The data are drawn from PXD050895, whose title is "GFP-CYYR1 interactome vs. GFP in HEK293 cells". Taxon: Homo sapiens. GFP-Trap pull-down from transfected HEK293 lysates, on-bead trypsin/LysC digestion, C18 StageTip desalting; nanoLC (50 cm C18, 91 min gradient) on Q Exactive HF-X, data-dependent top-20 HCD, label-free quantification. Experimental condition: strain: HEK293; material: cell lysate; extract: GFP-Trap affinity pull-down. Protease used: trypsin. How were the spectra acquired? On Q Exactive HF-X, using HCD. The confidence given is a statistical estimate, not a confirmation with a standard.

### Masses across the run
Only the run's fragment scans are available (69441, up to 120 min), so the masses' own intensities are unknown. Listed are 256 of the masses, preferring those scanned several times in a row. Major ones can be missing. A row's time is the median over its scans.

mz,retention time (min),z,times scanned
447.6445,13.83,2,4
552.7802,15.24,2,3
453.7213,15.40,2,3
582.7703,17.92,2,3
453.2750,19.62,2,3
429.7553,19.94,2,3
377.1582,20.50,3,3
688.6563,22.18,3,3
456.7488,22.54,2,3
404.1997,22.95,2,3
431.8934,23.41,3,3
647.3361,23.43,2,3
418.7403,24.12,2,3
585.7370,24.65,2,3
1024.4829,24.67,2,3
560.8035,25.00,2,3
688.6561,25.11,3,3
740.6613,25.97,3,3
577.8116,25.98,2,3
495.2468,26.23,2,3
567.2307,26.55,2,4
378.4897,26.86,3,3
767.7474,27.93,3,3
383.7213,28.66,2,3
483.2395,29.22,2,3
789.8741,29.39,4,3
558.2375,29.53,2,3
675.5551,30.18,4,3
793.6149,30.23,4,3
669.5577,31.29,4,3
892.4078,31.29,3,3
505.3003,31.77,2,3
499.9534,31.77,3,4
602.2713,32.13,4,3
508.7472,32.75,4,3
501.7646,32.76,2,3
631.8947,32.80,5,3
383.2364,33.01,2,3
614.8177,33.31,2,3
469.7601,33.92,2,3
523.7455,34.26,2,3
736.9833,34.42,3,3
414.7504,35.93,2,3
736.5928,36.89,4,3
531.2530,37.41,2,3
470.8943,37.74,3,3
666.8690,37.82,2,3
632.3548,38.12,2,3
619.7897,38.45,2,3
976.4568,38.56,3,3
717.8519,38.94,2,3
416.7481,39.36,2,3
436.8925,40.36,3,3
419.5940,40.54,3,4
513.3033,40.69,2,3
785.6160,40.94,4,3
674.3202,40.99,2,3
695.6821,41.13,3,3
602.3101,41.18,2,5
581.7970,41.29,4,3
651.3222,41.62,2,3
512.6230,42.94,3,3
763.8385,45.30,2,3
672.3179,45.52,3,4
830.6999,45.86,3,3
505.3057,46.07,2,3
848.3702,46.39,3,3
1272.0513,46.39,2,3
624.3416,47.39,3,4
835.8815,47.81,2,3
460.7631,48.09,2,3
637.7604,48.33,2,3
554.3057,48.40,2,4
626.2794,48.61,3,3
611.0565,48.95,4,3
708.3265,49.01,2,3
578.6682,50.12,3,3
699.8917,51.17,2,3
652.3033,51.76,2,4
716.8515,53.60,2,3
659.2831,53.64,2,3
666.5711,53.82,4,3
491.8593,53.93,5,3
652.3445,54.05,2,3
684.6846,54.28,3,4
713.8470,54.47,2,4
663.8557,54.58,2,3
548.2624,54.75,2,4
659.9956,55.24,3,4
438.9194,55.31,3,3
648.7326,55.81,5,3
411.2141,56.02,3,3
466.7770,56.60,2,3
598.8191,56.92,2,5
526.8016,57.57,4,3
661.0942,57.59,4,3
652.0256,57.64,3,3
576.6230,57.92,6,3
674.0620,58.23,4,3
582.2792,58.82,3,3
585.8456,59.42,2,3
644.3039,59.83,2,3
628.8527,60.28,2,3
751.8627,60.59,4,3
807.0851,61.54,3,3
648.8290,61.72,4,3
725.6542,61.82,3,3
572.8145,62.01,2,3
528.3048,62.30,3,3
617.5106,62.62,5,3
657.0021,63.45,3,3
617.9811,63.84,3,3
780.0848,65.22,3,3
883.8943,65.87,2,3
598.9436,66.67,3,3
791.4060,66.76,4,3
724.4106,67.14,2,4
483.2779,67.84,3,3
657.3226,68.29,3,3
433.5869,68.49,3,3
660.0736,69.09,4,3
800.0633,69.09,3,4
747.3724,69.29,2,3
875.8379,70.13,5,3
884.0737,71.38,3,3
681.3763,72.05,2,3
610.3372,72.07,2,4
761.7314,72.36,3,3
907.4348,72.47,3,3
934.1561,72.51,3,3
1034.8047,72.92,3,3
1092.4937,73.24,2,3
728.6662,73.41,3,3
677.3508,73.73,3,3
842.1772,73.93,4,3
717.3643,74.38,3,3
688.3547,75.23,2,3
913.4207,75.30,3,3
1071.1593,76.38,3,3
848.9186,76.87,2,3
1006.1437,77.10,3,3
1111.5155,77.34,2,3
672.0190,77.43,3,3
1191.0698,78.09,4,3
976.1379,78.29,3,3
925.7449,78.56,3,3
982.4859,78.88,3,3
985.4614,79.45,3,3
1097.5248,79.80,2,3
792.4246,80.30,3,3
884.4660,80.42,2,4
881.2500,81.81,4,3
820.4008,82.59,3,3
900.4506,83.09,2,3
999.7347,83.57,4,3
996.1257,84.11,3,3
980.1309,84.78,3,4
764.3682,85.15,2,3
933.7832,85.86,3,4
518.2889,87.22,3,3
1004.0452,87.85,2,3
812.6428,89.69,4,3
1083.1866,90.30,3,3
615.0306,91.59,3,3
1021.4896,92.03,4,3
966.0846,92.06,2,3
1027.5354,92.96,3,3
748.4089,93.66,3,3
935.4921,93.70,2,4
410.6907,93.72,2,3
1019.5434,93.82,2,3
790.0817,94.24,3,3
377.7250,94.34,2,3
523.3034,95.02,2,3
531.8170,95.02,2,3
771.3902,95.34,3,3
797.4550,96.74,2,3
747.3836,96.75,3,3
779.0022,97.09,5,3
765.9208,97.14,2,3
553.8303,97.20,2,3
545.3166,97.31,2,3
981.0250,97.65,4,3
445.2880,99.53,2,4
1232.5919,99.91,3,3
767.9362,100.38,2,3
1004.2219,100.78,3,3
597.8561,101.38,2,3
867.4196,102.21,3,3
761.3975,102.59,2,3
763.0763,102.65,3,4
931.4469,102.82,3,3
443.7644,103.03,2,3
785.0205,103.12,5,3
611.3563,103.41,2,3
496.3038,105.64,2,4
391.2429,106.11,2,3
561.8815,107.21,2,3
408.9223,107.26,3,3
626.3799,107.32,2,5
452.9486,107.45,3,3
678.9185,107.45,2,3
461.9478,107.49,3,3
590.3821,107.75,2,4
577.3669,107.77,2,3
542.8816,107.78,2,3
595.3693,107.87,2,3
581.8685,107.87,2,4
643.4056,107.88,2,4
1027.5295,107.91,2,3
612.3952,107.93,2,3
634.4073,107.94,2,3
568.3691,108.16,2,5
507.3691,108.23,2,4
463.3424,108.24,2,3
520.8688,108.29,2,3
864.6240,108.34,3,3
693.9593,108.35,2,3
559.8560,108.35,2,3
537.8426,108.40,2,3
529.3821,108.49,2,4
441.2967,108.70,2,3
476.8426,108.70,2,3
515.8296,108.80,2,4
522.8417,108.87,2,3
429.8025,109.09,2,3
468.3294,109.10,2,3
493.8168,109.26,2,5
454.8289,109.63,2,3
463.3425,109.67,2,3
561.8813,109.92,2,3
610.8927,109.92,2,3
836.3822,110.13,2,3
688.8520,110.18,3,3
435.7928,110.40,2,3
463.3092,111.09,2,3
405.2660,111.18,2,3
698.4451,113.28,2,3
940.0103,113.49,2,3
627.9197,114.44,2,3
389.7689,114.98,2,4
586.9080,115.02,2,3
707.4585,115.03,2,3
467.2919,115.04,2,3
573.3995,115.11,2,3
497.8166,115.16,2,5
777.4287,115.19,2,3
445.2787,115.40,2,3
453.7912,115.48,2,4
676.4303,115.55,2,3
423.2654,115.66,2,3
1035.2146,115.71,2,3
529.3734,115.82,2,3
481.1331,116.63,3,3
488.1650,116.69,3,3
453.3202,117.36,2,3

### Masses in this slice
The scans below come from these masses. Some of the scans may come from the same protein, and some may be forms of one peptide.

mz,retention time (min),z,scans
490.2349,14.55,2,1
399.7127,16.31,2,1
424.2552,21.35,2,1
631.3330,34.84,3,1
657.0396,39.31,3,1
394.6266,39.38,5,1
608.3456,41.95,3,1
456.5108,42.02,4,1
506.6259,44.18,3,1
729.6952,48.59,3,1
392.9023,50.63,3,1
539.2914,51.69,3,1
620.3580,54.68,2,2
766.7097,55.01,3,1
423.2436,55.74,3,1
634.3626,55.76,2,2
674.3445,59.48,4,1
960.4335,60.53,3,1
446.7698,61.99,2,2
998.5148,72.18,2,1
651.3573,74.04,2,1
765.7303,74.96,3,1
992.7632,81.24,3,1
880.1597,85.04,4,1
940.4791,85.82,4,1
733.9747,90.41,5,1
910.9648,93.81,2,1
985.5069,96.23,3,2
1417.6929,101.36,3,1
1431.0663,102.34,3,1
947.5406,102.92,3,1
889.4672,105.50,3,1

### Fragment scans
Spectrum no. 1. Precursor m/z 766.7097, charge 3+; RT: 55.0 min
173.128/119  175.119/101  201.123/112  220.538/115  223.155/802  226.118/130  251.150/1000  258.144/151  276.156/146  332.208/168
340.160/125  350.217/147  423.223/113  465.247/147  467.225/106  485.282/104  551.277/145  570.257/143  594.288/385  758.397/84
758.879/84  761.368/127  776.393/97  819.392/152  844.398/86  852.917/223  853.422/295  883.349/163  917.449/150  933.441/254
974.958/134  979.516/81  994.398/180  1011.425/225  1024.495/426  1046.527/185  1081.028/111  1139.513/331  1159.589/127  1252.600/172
Best hit: HLVDEPQNLIKQNCDQFEK, 99%
From: Albumin (ALB, P02769, Bos taurus), a common contaminant
Labelled peaks:
223.155	a_2
226.118	internal PQ
251.150	b_2
258.144	y_2-H2O
276.156	y_2
332.208	b_3-H2O
340.160	internal PQN
350.217	b_3
423.223	y_3
465.247	b_4
467.225	b_8²⁺
551.277	y_4
570.257	y_9²⁺
594.288	b_5
819.392	b_7
844.398	y_14-NH3²⁺
852.917	y_14²⁺
853.422	y_14²⁺ M+1
883.349	y_7
917.449	y_15²⁺
933.441	b_8
974.958	y_16²⁺
994.398	y_8-NH3
1011.425	y_8
1024.495	y_17²⁺
1046.527	b_9
1081.028	y_18²⁺
1139.513	y_9
1159.589	b_10
1252.600	y_10

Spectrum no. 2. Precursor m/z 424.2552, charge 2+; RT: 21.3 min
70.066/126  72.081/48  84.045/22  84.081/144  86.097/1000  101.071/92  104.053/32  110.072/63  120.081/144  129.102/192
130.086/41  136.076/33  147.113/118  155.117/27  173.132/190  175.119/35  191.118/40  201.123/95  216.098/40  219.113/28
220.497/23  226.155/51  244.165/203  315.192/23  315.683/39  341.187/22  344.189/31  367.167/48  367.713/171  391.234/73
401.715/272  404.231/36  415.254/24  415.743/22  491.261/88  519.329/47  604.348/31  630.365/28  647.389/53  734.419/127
Best hit: LSQKFPK, 99%
From: Albumin (ALB, P02769, Bos taurus), a common contaminant
Labelled peaks:
70.066	imm. P
84.045	imm. Q-NH3
84.081	imm. K-NH3
86.097	imm. L/I
101.071	imm. Q
120.081	imm. F
129.102	y_1-H2O
130.086	y_1-NH3
147.113	y_1
201.123	b_2
216.098	internal SQ
226.155	y_2-H2O
244.165	y_2
315.683	y_5-NH3²⁺
367.713	y_6²⁺
391.234	y_3
404.231	internal QKF
415.254	precursor-H2O²⁺
415.743	precursor-NH3²⁺
491.261	internal SQKF
519.329	y_4
604.348	b_5
630.365	y_5-NH3
647.389	y_5
734.419	y_6

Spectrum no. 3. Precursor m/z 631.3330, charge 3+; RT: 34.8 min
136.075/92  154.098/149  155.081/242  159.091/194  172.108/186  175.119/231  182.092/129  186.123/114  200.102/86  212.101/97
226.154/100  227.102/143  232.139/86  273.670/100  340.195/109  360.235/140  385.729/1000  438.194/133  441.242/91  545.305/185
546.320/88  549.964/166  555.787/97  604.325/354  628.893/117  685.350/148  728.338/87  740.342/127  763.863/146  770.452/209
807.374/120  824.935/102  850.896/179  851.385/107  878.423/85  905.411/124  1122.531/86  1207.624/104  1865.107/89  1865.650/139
Best hit: [+42.0106]-TTPNKTPPGADPKQLER, 90%
From: Anaphase-promoting complex subunit 10 (ANAPC10, Q9UM13)
Labelled peaks:
155.081	internal PG
175.119	y_1
212.101	internal PN
226.154	internal PK
227.102	b_2-H2O
340.195	internal PNK
385.729	y_6²⁺
438.194	b_4-H2O
441.242	internal TPNK
545.305	y_4
549.964	y_15³⁺
604.325	y_11²⁺
685.350	b_6
770.452	y_6
1122.531	b_11

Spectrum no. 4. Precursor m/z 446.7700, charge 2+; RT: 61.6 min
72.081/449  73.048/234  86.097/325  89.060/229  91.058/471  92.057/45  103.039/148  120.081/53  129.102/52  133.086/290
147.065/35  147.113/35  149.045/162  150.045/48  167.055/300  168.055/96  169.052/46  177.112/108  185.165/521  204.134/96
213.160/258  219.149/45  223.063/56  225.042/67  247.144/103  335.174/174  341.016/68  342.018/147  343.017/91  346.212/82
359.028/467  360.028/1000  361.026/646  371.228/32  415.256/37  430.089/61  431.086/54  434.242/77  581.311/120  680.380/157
Best hit: VLVFVMGK, 99%
From: Profilin-2 (PFN2, P35080)
Labelled peaks:
72.081	imm. V
86.097	imm. L/I
120.081	imm. F
129.102	y_1-H2O
147.113	y_1
185.165	a_2
204.134	y_2
213.160	b_2
335.174	y_3
346.212	internal VFV
434.242	y_4
581.311	y_5
680.380	y_6

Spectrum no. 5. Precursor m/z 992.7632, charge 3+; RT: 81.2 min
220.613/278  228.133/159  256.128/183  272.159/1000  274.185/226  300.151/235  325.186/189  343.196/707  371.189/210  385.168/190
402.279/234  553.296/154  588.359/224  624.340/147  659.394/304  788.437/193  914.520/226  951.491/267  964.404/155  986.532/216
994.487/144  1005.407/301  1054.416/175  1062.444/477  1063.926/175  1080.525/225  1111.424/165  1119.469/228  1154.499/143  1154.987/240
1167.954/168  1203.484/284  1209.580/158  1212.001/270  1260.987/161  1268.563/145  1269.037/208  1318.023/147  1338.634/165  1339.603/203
Best hit: no reliable match

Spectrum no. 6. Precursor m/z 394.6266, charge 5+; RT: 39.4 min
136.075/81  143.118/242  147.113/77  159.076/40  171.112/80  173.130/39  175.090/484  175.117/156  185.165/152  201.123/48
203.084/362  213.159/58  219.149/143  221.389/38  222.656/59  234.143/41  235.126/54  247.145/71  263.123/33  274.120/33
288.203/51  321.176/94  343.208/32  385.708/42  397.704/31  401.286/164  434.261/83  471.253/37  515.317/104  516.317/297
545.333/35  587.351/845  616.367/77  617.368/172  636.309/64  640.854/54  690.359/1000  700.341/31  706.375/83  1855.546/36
Best hit: VLVFVMGKEGVHGGGLNKK, 90%
From: Profilin-2 (PFN2, P35080)
Labelled peaks:
147.113	y_1
185.165	a_2
213.159	b_2
471.253	y_14³⁺
640.854	y_13²⁺
706.375	y_14²⁺
Probably co-isolated: VCADLIR (2+), giving y_1 175.117, b_2 203.084, b_3 274.120, y_2 288.203, y_3 401.286, y_5 587.351, y_6 690.359

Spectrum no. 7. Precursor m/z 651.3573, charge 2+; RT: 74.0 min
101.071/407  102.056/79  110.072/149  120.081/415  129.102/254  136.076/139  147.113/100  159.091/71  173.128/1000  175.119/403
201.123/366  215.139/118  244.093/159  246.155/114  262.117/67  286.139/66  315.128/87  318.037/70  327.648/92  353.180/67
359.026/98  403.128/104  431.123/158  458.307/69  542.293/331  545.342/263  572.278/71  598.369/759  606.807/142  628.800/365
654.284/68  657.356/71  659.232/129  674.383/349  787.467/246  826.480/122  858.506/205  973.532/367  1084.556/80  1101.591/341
Best hit: TVQDALESLVAR, 99%
From: Ubiquitin carboxyl-terminal hydrolase 10 (USP10, Q14694)
Labelled peaks:
101.071	imm. Q
102.056	imm. E
173.128	a_2
175.119	y_1
201.123	b_2
244.093	internal QD
246.155	y_2
315.128	internal QDA
458.307	y_4
542.293	y_10-H2O²⁺
545.342	y_5
657.356	y_6-NH3
674.383	y_6
787.467	y_7
858.506	y_8
973.532	y_9
1084.556	y_10-NH3
1101.591	y_10

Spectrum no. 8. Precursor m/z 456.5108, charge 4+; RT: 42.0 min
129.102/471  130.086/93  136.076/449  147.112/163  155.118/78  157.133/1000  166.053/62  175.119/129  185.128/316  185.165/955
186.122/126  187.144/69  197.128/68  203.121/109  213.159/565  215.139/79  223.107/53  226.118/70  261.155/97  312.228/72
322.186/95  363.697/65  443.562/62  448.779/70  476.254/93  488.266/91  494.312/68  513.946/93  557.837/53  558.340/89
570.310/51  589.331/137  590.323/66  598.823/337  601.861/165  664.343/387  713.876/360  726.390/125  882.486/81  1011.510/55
Best hit: ALVIVMGKEGVHGGTLNK, 99%
From: a variant or close relative of Profilin-2 (PFN2, P35080)
Labelled peaks:
129.102	y_1-H2O
130.086	y_1-NH3
147.112	y_1
157.133	a_2
185.128	b_2
185.165	internal LV-CO
186.122	internal GK
187.144	internal TL-CO
197.128	internal TL-H2O
213.159	internal LV
215.139	internal TL
261.155	y_2
312.228	internal VIV
363.697	y_7²⁺
476.254	y_14³⁺
513.946	y_15³⁺
570.310	y_11²⁺
589.331	y_6
598.823	y_12²⁺
664.343	y_13²⁺
713.876	y_14²⁺
726.390	y_7
882.486	y_9
1011.510	y_10

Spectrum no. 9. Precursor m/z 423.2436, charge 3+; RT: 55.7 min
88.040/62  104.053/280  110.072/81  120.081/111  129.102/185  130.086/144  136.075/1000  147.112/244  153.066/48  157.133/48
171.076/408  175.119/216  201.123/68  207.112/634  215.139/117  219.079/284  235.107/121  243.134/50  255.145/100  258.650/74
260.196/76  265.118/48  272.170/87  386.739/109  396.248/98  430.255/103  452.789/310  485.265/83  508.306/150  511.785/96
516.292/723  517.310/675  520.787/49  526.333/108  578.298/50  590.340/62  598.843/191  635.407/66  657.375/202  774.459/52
Best hit: AYELALYLRR, 99%
From: a variant or close relative of Profilin-2 (PFN2, P35080)
Labelled peaks:
136.075	imm. Y
175.119	y_1
207.112	a_2
215.139	internal EL-CO
235.107	b_2
243.134	internal EL
396.248	y_6²⁺
452.789	y_7²⁺
508.306	y_8-H2O²⁺
517.310	y_8²⁺
590.340	y_4-NH3
598.843	y_9²⁺
774.459	y_6-NH3

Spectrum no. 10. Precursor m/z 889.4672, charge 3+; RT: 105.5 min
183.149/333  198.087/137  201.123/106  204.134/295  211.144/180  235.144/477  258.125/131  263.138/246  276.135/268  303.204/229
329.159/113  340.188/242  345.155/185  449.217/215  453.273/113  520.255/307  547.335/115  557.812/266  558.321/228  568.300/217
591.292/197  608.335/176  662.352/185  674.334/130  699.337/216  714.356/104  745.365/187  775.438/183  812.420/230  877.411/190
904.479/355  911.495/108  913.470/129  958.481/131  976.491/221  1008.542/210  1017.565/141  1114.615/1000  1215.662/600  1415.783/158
Best hit: YVWAATAGGVFQSITPIEIDMIVGK, 99%
From: Profilin-2 (PFN2, P35080)
Labelled peaks:
183.149	internal PI-CO
201.123	internal SI
204.134	y_2
211.144	internal PI
235.144	a_2
258.125	internal WA
263.138	b_2
276.135	internal FQ
303.204	y_3
329.159	internal WAA
340.188	internal PIE
449.217	b_3
453.273	internal PIEI
520.255	b_4
557.812	y_10²⁺
568.300	internal PIEID
591.292	b_5
608.335	y_11²⁺
662.352	y_6
674.334	b_6-H2O
699.337	internal PIEIDM
745.365	b_7-H2O
775.438	y_7
877.411	b_9
904.479	y_8
958.481	b_10-H2O
976.491	b_10
1017.565	y_9
1114.615	y_10
1215.662	y_11
1415.783	y_13

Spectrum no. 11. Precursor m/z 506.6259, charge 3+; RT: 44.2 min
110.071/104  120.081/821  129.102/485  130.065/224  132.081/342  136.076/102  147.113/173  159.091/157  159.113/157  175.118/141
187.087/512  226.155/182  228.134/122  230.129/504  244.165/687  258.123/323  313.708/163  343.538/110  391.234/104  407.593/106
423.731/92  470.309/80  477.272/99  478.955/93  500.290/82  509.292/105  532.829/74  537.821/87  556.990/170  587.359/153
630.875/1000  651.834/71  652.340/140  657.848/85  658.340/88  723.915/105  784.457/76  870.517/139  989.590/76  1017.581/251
Relative to scan 2, this peptide measures about 670.36 Da heavier. The peaks in common include scan 2's y_1, y_2 and y_3.
Best hit: AWSVARLSQKFPK, 99%
From: Albumin (ALB, P02769, Bos taurus), a common contaminant
Labelled peaks:
120.081	imm. F
129.102	y_1-H2O
147.113	y_1
159.091	imm. W
226.155	y_2-H2O
230.129	a_2
244.165	y_2
258.123	b_2
391.234	y_3
537.821	y_9²⁺
587.359	y_10²⁺
630.875	y_11²⁺
723.915	y_12²⁺

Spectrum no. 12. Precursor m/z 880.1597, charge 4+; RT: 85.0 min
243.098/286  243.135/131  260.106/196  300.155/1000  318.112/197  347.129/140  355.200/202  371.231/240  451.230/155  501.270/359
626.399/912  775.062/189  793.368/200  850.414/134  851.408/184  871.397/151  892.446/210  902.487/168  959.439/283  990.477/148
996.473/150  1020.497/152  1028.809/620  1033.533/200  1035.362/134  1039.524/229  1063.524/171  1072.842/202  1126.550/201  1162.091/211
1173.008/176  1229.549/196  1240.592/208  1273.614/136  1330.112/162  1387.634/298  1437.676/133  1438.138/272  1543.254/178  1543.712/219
Best hit: IGEMPLTDSILCDGLTDAFHNCHMGITAENVAK via the M+1 peak, 55% / other, 45%
From: Acetyl-CoA acetyltransferase, cytosolic (ACAT2, Q9BWD1), if the peptide is right
Labelled peaks:
300.155	b_3
318.112	internal GEM
902.487	y_9
959.439	y_27³⁺
1033.533	y_10
1039.524	b_10-H2O
1273.614	b_12
1387.634	y_13

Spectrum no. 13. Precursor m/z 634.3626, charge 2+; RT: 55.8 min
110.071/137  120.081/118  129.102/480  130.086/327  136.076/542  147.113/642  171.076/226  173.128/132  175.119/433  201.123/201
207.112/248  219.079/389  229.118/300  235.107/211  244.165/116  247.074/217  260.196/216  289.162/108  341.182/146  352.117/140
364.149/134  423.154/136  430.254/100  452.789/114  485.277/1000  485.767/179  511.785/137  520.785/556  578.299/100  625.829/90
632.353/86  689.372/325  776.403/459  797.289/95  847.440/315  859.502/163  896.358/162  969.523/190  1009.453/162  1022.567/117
The same neutral mass as scan 9, at another charge and at about the same time. Recurring here: scan 9's b_2, y_1 and y_7²⁺.
Best hit: AYELALYLRR, 90%
From: a variant or close relative of Profilin-2 (PFN2, P35080)
Labelled peaks:
136.076	imm. Y
175.119	y_1
207.112	a_2
235.107	b_2
364.149	b_3
452.789	y_7²⁺
Probably co-isolated: DMYSHYVLLK (2+), giving y_1 147.113, b_2 247.074, y_2 260.196, b_6 797.289, y_7 859.502, b_7 896.358, y_8 1022.567

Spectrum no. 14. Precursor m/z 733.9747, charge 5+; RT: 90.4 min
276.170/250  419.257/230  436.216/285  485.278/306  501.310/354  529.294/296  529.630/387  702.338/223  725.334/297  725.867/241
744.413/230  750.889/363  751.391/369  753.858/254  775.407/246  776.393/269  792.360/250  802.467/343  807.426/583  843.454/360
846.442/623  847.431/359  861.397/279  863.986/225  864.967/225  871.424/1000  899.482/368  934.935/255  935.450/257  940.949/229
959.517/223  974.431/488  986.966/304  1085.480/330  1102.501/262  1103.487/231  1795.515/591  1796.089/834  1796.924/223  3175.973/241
Best hit: FKDLGEEHFKGLVLIAFSQYLQQCPFDEHVK, 90%
From: Albumin (ALB, P02769, Bos taurus), a common contaminant
Labelled peaks:
276.170	b_2
436.216	y_7²⁺
750.889	b_13²⁺
751.391	b_13²⁺ M+1
753.858	y_12²⁺
807.426	b_14²⁺
861.397	y_14²⁺
863.986	b_15²⁺
871.424	y_7
899.482	b_16²⁺
934.935	y_15²⁺
974.431	y_8
1085.480	y_9-NH3
1102.501	y_9

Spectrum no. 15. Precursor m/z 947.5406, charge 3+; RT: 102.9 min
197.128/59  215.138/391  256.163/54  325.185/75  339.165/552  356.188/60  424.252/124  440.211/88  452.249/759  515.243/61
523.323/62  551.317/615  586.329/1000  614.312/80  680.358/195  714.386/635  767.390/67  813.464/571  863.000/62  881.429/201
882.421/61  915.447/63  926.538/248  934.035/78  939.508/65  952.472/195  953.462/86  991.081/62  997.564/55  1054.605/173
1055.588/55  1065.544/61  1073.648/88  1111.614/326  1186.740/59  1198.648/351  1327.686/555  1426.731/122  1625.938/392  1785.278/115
Best hit: TIIGSFNGALAAVPVQDLGSTVIKEVLK, 90%
From: Acetyl-CoA acetyltransferase, cytosolic (ACAT2, Q9BWD1)
Labelled peaks:
197.128	b_2-H2O
215.138	b_2
256.163	internal ALA
325.185	internal PVQ
356.188	internal NGAL
424.252	internal VPVQ
440.211	internal PVQD
813.464	y_15²⁺
863.000	y_16²⁺
934.035	y_18²⁺
1054.605	y_21²⁺
1073.648	y_10
1111.614	y_22²⁺
1186.740	y_11
1198.648	b_13-NH3
1625.938	y_15

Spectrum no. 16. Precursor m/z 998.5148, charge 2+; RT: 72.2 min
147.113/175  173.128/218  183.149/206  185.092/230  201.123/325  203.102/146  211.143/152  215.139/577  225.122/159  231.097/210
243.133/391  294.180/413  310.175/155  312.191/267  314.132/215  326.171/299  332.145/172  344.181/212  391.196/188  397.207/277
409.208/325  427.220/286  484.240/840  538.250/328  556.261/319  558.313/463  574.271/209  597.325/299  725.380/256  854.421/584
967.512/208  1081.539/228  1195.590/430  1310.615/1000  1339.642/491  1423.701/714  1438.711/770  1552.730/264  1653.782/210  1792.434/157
Best hit: ELQSAVPRDVEDVPITVE, 60% / other, 40%
From: Bystin (BYSL, Q13895), if the peptide is right
Labelled peaks:
215.139	a_2
225.122	b_2-H2O
243.133	b_2
294.180	internal PIT-H2O
312.191	internal PIT
558.313	y_5
725.380	b_7
1339.642	b_12
1438.711	b_13
Probably co-isolated: ELTTEIDNNIEQISSYK (2+), giving y_1 147.113, y_2 310.175, b_3 344.181, y_3 397.207, y_4 484.240, b_5 574.271, y_5 597.325, y_7 854.421, y_8 967.512, y_10 1195.590, y_11 1310.615, y_12 1423.701, y_14 1653.782

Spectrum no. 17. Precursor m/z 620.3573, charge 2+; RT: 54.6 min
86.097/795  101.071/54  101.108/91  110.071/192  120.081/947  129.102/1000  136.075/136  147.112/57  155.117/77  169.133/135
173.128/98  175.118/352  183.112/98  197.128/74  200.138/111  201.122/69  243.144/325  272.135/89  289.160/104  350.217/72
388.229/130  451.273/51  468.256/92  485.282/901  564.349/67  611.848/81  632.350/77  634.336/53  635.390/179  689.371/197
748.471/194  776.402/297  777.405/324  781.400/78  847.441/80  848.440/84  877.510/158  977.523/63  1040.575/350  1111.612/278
Best hit: KAYELALYLR, 99%
From: a variant or close relative of Profilin-2 (PFN2, P35080)
Labelled peaks:
86.097	imm. L/I
101.108	a_1
136.075	imm. Y
175.118	y_1
183.112	b_2-NH3
200.138	b_2
564.349	y_4
611.848	precursor-NH3²⁺
635.390	y_5
748.471	y_6
877.510	y_7
1040.575	y_8
1111.612	y_9

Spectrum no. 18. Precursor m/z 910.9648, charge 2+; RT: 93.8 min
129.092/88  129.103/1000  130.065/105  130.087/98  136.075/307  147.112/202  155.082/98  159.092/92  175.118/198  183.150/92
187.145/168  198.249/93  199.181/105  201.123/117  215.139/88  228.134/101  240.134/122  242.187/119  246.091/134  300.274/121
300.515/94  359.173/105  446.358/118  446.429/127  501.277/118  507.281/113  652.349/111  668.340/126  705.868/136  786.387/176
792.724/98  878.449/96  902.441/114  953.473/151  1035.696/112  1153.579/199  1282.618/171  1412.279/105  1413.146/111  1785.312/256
Best hit: [-17.0265]-QWLKESISDVGFGMLK, 90%
From: Alkyldihydroxyacetonephosphate synthase, peroxisomal (AGPS, O00116)
Labelled peaks:
129.103	y_1-H2O
130.087	y_1-NH3
147.112	y_1
159.092	imm. W
242.187	y_2-H2O
652.349	y_6
668.340	b_5
705.868	y_13²⁺
902.441	precursor-NH3²⁺
953.473	y_9
1153.579	y_11
1282.618	y_12

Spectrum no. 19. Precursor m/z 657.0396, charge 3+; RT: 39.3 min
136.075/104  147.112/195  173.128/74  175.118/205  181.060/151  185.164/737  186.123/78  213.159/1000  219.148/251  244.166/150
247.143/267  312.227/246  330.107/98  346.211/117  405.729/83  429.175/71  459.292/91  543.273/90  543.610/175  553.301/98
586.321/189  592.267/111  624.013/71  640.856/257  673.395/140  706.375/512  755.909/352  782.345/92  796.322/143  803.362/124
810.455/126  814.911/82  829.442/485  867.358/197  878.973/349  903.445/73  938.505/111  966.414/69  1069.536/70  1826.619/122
Same neutral mass as scan 6, at another charge and at about the same time. Shared peaks include scan 6's b_2, y_1, y_13²⁺ and y_14²⁺.
Best hit: VLVFVMGKEGVHGGGLNKK, 90%
From: Profilin-2 (PFN2, P35080)
Labelled peaks:
147.112	y_1
185.164	a_2
186.123	internal GK
213.159	b_2
219.148	internal VF-CO
247.143	internal VF
312.227	b_3
346.211	internal VFV
405.729	y_8²⁺
459.292	b_4
553.301	y_16³⁺
586.321	y_17³⁺
624.013	y_18³⁺
640.856	y_13²⁺
673.395	y_7
706.375	y_14²⁺
755.909	y_15²⁺
810.455	y_8
829.442	y_16²⁺
878.973	y_17²⁺

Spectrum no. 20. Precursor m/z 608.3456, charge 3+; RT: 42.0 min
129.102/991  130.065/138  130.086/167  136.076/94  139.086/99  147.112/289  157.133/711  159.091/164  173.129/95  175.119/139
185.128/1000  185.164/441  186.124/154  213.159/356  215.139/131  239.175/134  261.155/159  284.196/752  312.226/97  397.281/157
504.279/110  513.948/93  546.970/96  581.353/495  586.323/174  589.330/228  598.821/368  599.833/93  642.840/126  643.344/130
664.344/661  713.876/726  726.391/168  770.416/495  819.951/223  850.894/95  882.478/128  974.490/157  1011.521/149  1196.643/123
The same neutral mass as scan 8, at another charge and at about the same time. The peaks in common include that scan's y_6, y_7, y_9, y_10, y_12²⁺, y_13²⁺, y_14²⁺ and y_15³⁺.
Best hit: ALVIVMGKEGVHGGTLNK, 99%
From: a variant or close relative of Profilin-2 (PFN2, P35080)
Labelled peaks:
129.102	y_1-H2O
130.086	y_1-NH3
147.112	y_1
157.133	a_2
185.128	b_2
185.164	internal LV-CO
186.124	internal GK
213.159	internal LV
215.139	internal TL
261.155	y_2
284.196	b_3
312.226	internal VIV
397.281	b_4
513.948	y_15³⁺
546.970	y_16³⁺
589.330	y_6
598.821	y_12²⁺
664.344	y_13²⁺
713.876	y_14²⁺
726.391	y_7
770.416	y_15²⁺
819.951	y_16²⁺
882.478	y_9
1011.521	y_10
1196.643	y_12

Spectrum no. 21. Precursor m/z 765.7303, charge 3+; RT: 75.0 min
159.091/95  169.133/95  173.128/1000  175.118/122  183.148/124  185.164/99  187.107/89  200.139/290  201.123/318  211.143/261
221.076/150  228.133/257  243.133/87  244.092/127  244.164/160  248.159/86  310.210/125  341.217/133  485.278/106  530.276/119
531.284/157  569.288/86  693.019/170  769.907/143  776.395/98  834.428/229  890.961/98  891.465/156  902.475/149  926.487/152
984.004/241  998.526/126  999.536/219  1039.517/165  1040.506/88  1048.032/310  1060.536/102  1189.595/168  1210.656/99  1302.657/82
Best hit: TVQDALESLVARESVQGYTTK, 90%
From: Ubiquitin carboxyl-terminal hydrolase 10 (USP10, Q14694)
Labelled peaks:
173.128	a_2
187.107	internal SV
200.139	internal VQ-CO
201.123	b_2
228.133	internal VQ
243.133	internal LE
244.092	internal QD
248.159	y_2
569.288	y_5
769.907	y_14²⁺
834.428	y_15²⁺
890.961	y_16²⁺
891.465	y_16²⁺ M+1
926.487	y_17²⁺
984.004	y_18²⁺
1039.517	b_10-NH3
1048.032	y_19²⁺

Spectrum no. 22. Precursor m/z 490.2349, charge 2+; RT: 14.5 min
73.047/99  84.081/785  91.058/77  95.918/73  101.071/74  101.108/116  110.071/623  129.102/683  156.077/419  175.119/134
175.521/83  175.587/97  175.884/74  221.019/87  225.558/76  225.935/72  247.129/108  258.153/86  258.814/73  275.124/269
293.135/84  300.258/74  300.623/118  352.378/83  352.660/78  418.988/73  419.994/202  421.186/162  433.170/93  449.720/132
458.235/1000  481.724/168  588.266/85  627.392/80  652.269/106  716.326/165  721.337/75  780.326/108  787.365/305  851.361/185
Best hit: KAQNSEM[+15.9949]R, 90%
From: Kinesin-like protein KIF2C (KIF2C, Q99661)
Labelled peaks:
84.081	imm. K-NH3
101.071	imm. Q
101.108	a_1
175.119	y_1
458.235	precursor-CH4SO²⁺
481.724	precursor-NH3²⁺
652.269	y_5
780.326	y_6
787.365	y_7-CH4SO
851.361	y_7

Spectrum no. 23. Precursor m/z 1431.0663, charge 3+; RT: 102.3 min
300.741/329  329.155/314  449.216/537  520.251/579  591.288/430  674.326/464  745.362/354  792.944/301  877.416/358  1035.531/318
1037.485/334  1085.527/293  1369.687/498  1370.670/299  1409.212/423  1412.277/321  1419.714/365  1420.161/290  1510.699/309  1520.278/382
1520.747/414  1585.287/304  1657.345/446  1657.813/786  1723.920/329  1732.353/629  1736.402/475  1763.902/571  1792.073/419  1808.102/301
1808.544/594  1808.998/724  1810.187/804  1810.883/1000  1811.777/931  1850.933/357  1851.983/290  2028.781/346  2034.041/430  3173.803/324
Best hit: YVWAATAGGVFQSITPIEIDM[+15.9949]IVGKDREGFFTN[+0.9840]GLTLGAK via the M+1 peak, 30% / YVWAATAGGVFQSITPIEIDM[+15.9949]IVGKDREGFFTNGLTLGAK via the M+2 peak, 30% / other, 40%
From: Profilin-2 (PFN2, P35080), if the peptide is right
Labelled peaks, assuming the first:
449.216	b_3
520.251	b_4
591.288	b_5
674.326	b_6-H2O
745.362	b_7-H2O
877.416	b_9
1369.687	y_25²⁺
1520.278	y_28²⁺

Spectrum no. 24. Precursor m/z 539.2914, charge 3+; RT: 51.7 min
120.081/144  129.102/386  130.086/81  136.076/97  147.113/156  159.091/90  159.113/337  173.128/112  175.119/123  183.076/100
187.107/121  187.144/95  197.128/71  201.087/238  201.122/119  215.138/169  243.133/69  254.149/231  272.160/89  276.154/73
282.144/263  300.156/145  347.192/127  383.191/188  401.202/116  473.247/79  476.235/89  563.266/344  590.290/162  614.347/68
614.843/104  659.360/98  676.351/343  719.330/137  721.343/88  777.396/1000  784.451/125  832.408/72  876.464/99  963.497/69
Best hit: ALRLAMQLEEQASR, 90%
From: Kinesin-like protein KIF2C (KIF2C, Q99661)
Labelled peaks:
175.119	y_1
590.290	y_5
719.330	y_6
784.451	b_7
832.408	y_7

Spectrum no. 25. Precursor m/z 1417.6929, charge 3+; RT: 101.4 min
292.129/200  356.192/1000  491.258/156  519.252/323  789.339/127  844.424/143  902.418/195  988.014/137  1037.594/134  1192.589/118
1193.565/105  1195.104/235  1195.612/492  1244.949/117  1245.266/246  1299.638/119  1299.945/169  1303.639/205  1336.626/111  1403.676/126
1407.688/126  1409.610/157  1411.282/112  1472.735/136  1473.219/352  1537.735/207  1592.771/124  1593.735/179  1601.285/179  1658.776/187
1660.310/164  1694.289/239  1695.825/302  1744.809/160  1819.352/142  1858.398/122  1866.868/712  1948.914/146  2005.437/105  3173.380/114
Best hit: VQQYPFTADQEIPETDWEVYLRETANAIVSQQTPQR, 60% / other, 40%
From: Replication factor C subunit 3 (RFC3, P40938), if the peptide is right
Labelled peaks:
292.129	internal QY
356.192	b_3
491.258	a_4
519.252	b_4
844.424	y_7
988.014	y_17²⁺
1195.104	y_20²⁺
1195.612	y_20²⁺ M+1
1407.688	y_24-NH3²⁺
1472.735	y_25²⁺
1592.771	y_27-NH3²⁺
1601.285	y_27²⁺
1658.776	y_28²⁺
1858.398	y_32-NH3²⁺
1866.868	b_32-H2O²⁺

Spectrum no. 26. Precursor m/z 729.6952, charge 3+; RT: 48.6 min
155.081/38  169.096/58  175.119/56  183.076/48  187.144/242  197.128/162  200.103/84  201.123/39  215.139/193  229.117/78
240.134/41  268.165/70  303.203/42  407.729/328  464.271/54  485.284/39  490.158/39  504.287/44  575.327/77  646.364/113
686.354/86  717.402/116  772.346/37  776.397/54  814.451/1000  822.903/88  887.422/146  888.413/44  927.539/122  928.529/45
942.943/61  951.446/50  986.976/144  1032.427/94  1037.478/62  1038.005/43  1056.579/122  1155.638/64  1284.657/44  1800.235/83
Best hit: ITAQENDMEVELPAAANSRK, 99%
From: Kinesin-like protein KIF2C (KIF2C, Q99661)
Labelled peaks:
169.096	internal PA
187.144	a_2
197.128	b_2-H2O
200.103	internal AQ
201.123	internal EV-CO
215.139	b_2
229.117	internal EV
240.134	internal PAA
268.165	b_3-H2O
407.729	y_8²⁺
464.271	y_9²⁺
490.158	internal ENDM
504.287	y_4
575.327	y_5
646.364	y_6
717.402	y_7
772.346	b_7
814.451	y_8
822.903	y_15²⁺
887.422	y_16²⁺
927.539	y_9
942.943	y_17-NH3²⁺
951.446	y_17²⁺
986.976	y_18²⁺
1032.427	b_9
1056.579	y_10
1155.638	y_11

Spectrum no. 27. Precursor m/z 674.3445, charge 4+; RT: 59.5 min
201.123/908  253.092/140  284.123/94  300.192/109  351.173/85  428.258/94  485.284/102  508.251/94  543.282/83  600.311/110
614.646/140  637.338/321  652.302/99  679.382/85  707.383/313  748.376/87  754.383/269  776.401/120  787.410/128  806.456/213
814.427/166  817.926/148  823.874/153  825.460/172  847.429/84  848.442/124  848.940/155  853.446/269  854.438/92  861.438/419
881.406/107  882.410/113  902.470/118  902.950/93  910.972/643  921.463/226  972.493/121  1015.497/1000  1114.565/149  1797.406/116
Best hit: RTEGVGPGVPGEVEMVKGQPFDVGPR, 90%
From: Mitogen-activated protein kinase 3 (MAPK3, P27361)
Labelled peaks:
428.258	y_4
543.282	b_5
600.311	b_6
614.646	y_17³⁺
748.376	b_15²⁺
754.383	b_8
787.410	y_7
825.460	a_9
853.446	b_9
921.463	y_17²⁺
972.493	y_9

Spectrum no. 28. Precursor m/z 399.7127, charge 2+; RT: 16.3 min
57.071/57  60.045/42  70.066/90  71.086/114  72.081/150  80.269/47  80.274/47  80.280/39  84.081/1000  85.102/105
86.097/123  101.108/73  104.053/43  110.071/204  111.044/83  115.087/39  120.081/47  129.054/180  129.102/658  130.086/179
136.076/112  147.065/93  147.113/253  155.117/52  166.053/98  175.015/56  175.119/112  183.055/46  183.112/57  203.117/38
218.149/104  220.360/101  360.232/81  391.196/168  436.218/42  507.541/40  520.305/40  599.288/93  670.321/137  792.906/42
Best hit: KAYSMAK, 99%
From: Profilin-2 (PFN2, P35080)
Labelled peaks:
60.045	imm. S
84.081	imm. K-NH3
101.108	a_1
104.053	imm. M
129.102	y_1-H2O
130.086	y_1-NH3
136.076	imm. Y
147.113	y_1
183.112	b_2-NH3
218.149	y_2
391.196	precursor-NH3²⁺
436.218	y_4
599.288	y_5
670.321	y_6

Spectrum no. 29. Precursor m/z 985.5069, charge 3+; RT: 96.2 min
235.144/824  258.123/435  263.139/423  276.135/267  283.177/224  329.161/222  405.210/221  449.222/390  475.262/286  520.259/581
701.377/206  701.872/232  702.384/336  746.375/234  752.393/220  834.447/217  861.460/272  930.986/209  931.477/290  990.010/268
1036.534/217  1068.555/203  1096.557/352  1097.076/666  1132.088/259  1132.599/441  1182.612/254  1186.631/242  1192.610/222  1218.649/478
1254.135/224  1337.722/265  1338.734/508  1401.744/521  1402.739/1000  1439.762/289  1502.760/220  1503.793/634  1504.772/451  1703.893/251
Best hit: no reliable match

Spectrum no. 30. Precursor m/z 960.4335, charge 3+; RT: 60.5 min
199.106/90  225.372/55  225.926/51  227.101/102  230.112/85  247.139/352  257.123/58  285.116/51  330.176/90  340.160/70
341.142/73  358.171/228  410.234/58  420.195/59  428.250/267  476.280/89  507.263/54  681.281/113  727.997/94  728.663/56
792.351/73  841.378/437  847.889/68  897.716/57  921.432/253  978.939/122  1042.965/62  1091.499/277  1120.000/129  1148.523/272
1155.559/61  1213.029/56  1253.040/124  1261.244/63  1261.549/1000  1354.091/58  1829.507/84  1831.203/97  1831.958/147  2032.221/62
Best hit: TAGQPEGGPGADFGQSCFPAEAGRDTLSR, 90%
From: Ubiquitin carboxyl-terminal hydrolase 10 (USP10, Q14694)
Labelled peaks:
199.106	internal PE-CO
227.101	internal PE
230.112	b_3
257.123	internal AGQ
330.176	a_4
340.160	b_4-H2O
341.142	b_4-NH3
358.171	b_4
476.280	y_4
681.281	b_8-NH3
847.889	y_16²⁺
921.432	y_17²⁺
978.939	y_18²⁺
1042.965	y_20²⁺
1091.499	y_21²⁺
1120.000	y_22²⁺
1148.523	y_23²⁺
1155.559	y_11-NH3
1213.029	y_24²⁺
1253.040	b_26²⁺
1261.549	y_25²⁺
1354.091	y_27²⁺

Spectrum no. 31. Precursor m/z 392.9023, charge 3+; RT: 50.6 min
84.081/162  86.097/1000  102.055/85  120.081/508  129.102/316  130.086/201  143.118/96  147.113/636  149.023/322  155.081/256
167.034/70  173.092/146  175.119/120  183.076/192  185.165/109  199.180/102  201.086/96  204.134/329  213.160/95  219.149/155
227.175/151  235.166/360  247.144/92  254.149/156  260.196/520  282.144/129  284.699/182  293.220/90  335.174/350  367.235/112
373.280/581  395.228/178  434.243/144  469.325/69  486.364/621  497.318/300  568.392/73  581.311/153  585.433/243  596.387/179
Compared with scan 4, the neutral mass is about 284.16 Da heavier. Recurring here: scan 4's y_1, y_2, y_3, y_4 and y_5. Moved by the same mass: scan 4's b_2 to 497.318 (b_5 here).
Best hit: AGRVLVFVMGK, 99%
From: Profilin-2 (PFN2, P35080)
Labelled peaks:
84.081	imm. K-NH3
86.097	imm. L/I
120.081	imm. F
129.102	y_1-H2O
130.086	y_1-NH3
147.113	y_1
204.134	y_2
335.174	y_3
434.243	y_4
469.325	a_5
497.318	b_5
568.392	a_6
581.311	y_5
596.387	b_6

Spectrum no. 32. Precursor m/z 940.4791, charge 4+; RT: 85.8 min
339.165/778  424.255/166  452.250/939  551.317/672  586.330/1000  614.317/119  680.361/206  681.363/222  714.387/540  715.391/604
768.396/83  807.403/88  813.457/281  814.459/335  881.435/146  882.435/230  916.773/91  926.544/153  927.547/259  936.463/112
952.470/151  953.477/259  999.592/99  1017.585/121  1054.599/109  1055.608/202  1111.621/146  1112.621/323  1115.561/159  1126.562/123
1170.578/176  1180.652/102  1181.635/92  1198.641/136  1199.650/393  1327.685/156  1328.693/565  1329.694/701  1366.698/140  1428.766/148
Best hit: HLVDEPQNLIKQNCDQFEKLGEYGFQNALIVR, 60% / other, 40%
From: Albumin (ALB, P02769, Bos taurus), a common contaminant, if the peptide is right
Labelled peaks:
1017.585	y_9
1115.561	y_19²⁺
1180.652	y_10
1366.698	y_12

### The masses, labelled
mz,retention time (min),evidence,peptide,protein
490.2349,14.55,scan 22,KAQNSEM[+15.9949]R,KIF2C
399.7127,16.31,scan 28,KAYSMAK,PFN2
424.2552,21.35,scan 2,LSQKFPK,"ALB of Bos taurus, a contaminant"
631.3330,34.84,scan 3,[+42.0106]-TTPNKTPPGADPKQLER,ANAPC10
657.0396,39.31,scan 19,VLVFVMGKEGVHGGGLNKK,PFN2
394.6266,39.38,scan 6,VLVFVMGKEGVHGGGLNKK,PFN2
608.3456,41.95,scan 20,ALVIVMGKEGVHGGTLNK,a variant or close relative of PFN2
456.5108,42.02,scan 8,ALVIVMGKEGVHGGTLNK,a variant or close relative of PFN2
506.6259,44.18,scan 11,AWSVARLSQKFPK,"ALB of Bos taurus, a contaminant"
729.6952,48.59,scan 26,ITAQENDMEVELPAAANSRK,KIF2C
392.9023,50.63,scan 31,AGRVLVFVMGK,PFN2
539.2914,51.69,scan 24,ALRLAMQLEEQASR,KIF2C
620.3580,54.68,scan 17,KAYELALYLR,a variant or close relative of PFN2
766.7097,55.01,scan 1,HLVDEPQNLIKQNCDQFEK,"ALB of Bos taurus, a contaminant"
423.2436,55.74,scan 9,AYELALYLRR,a variant or close relative of PFN2
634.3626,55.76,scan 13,AYELALYLRR,a variant or close relative of PFN2
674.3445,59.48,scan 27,RTEGVGPGVPGEVEMVKGQPFDVGPR,MAPK3
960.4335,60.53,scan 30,TAGQPEGGPGADFGQSCFPAEAGRDTLSR,USP10
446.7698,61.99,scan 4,VLVFVMGK,PFN2
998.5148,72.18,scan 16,ELQSAVPRDVEDVPITVE (uncertain),"BYSL, if the peptide is right"
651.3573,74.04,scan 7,TVQDALESLVAR,USP10
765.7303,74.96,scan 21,TVQDALESLVARESVQGYTTK,USP10
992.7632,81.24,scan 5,not assigned,-
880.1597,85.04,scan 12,IGEMPLTDSILCDGLTDAFHNCHMGITAENVAK via the M+1 peak (uncertain),"ACAT2, if the peptide is right"
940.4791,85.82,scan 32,HLVDEPQNLIKQNCDQFEKLGEYGFQNALIVR (uncertain),"ALB of Bos taurus, a contaminant, if the peptide is right"
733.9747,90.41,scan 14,FKDLGEEHFKGLVLIAFSQYLQQCPFDEHVK,"ALB of Bos taurus, a contaminant"
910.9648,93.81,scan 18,[-17.0265]-QWLKESISDVGFGMLK,AGPS
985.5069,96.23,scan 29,not assigned,-
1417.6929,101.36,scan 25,VQQYPFTADQEIPETDWEVYLRETANAIVSQQTPQR (uncertain),"RFC3, if the peptide is right"
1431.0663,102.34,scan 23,YVWAATAGGVFQSITPIEIDM[+15.9949]IVGKDREGFFTN[+0.9840]GLTLGAK via the M+1 peak (only a guess),"PFN2, if the peptide is right"
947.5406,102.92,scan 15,TIIGSFNGALAAVPVQDLGSTVIKEVLK,ACAT2
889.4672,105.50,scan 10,YVWAATAGGVFQSITPIEIDMIVGK,PFN2

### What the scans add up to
- Scans 1, 2, 11 and 14: 4 peptides of Albumin (ALB, P02769, Bos taurus), a common contaminant. These scans cover residues 35-65, 236-248 and 402-420 of its 607 residues. Scan 32 may belong here too.
- Scans 4, 6, 8, 9, 10, 13, 17, 19, 20, 28 and 31: 8 peptides of Profilin-2 (PFN2, P35080) or of its close relatives. Scan 23 may belong here too.
- Scans 7, 21 and 30: 3 peptides of Ubiquitin carboxyl-terminal hydrolase 10 (USP10, Q14694). These scans cover residues 238-266 and 642-662 of its 798 residues.
- Scans 22, 24 and 26: 3 peptides of Kinesin-like protein KIF2C (KIF2C, Q99661). These scans cover residues 122-141, 209-216 and 703-716 of its 725 residues.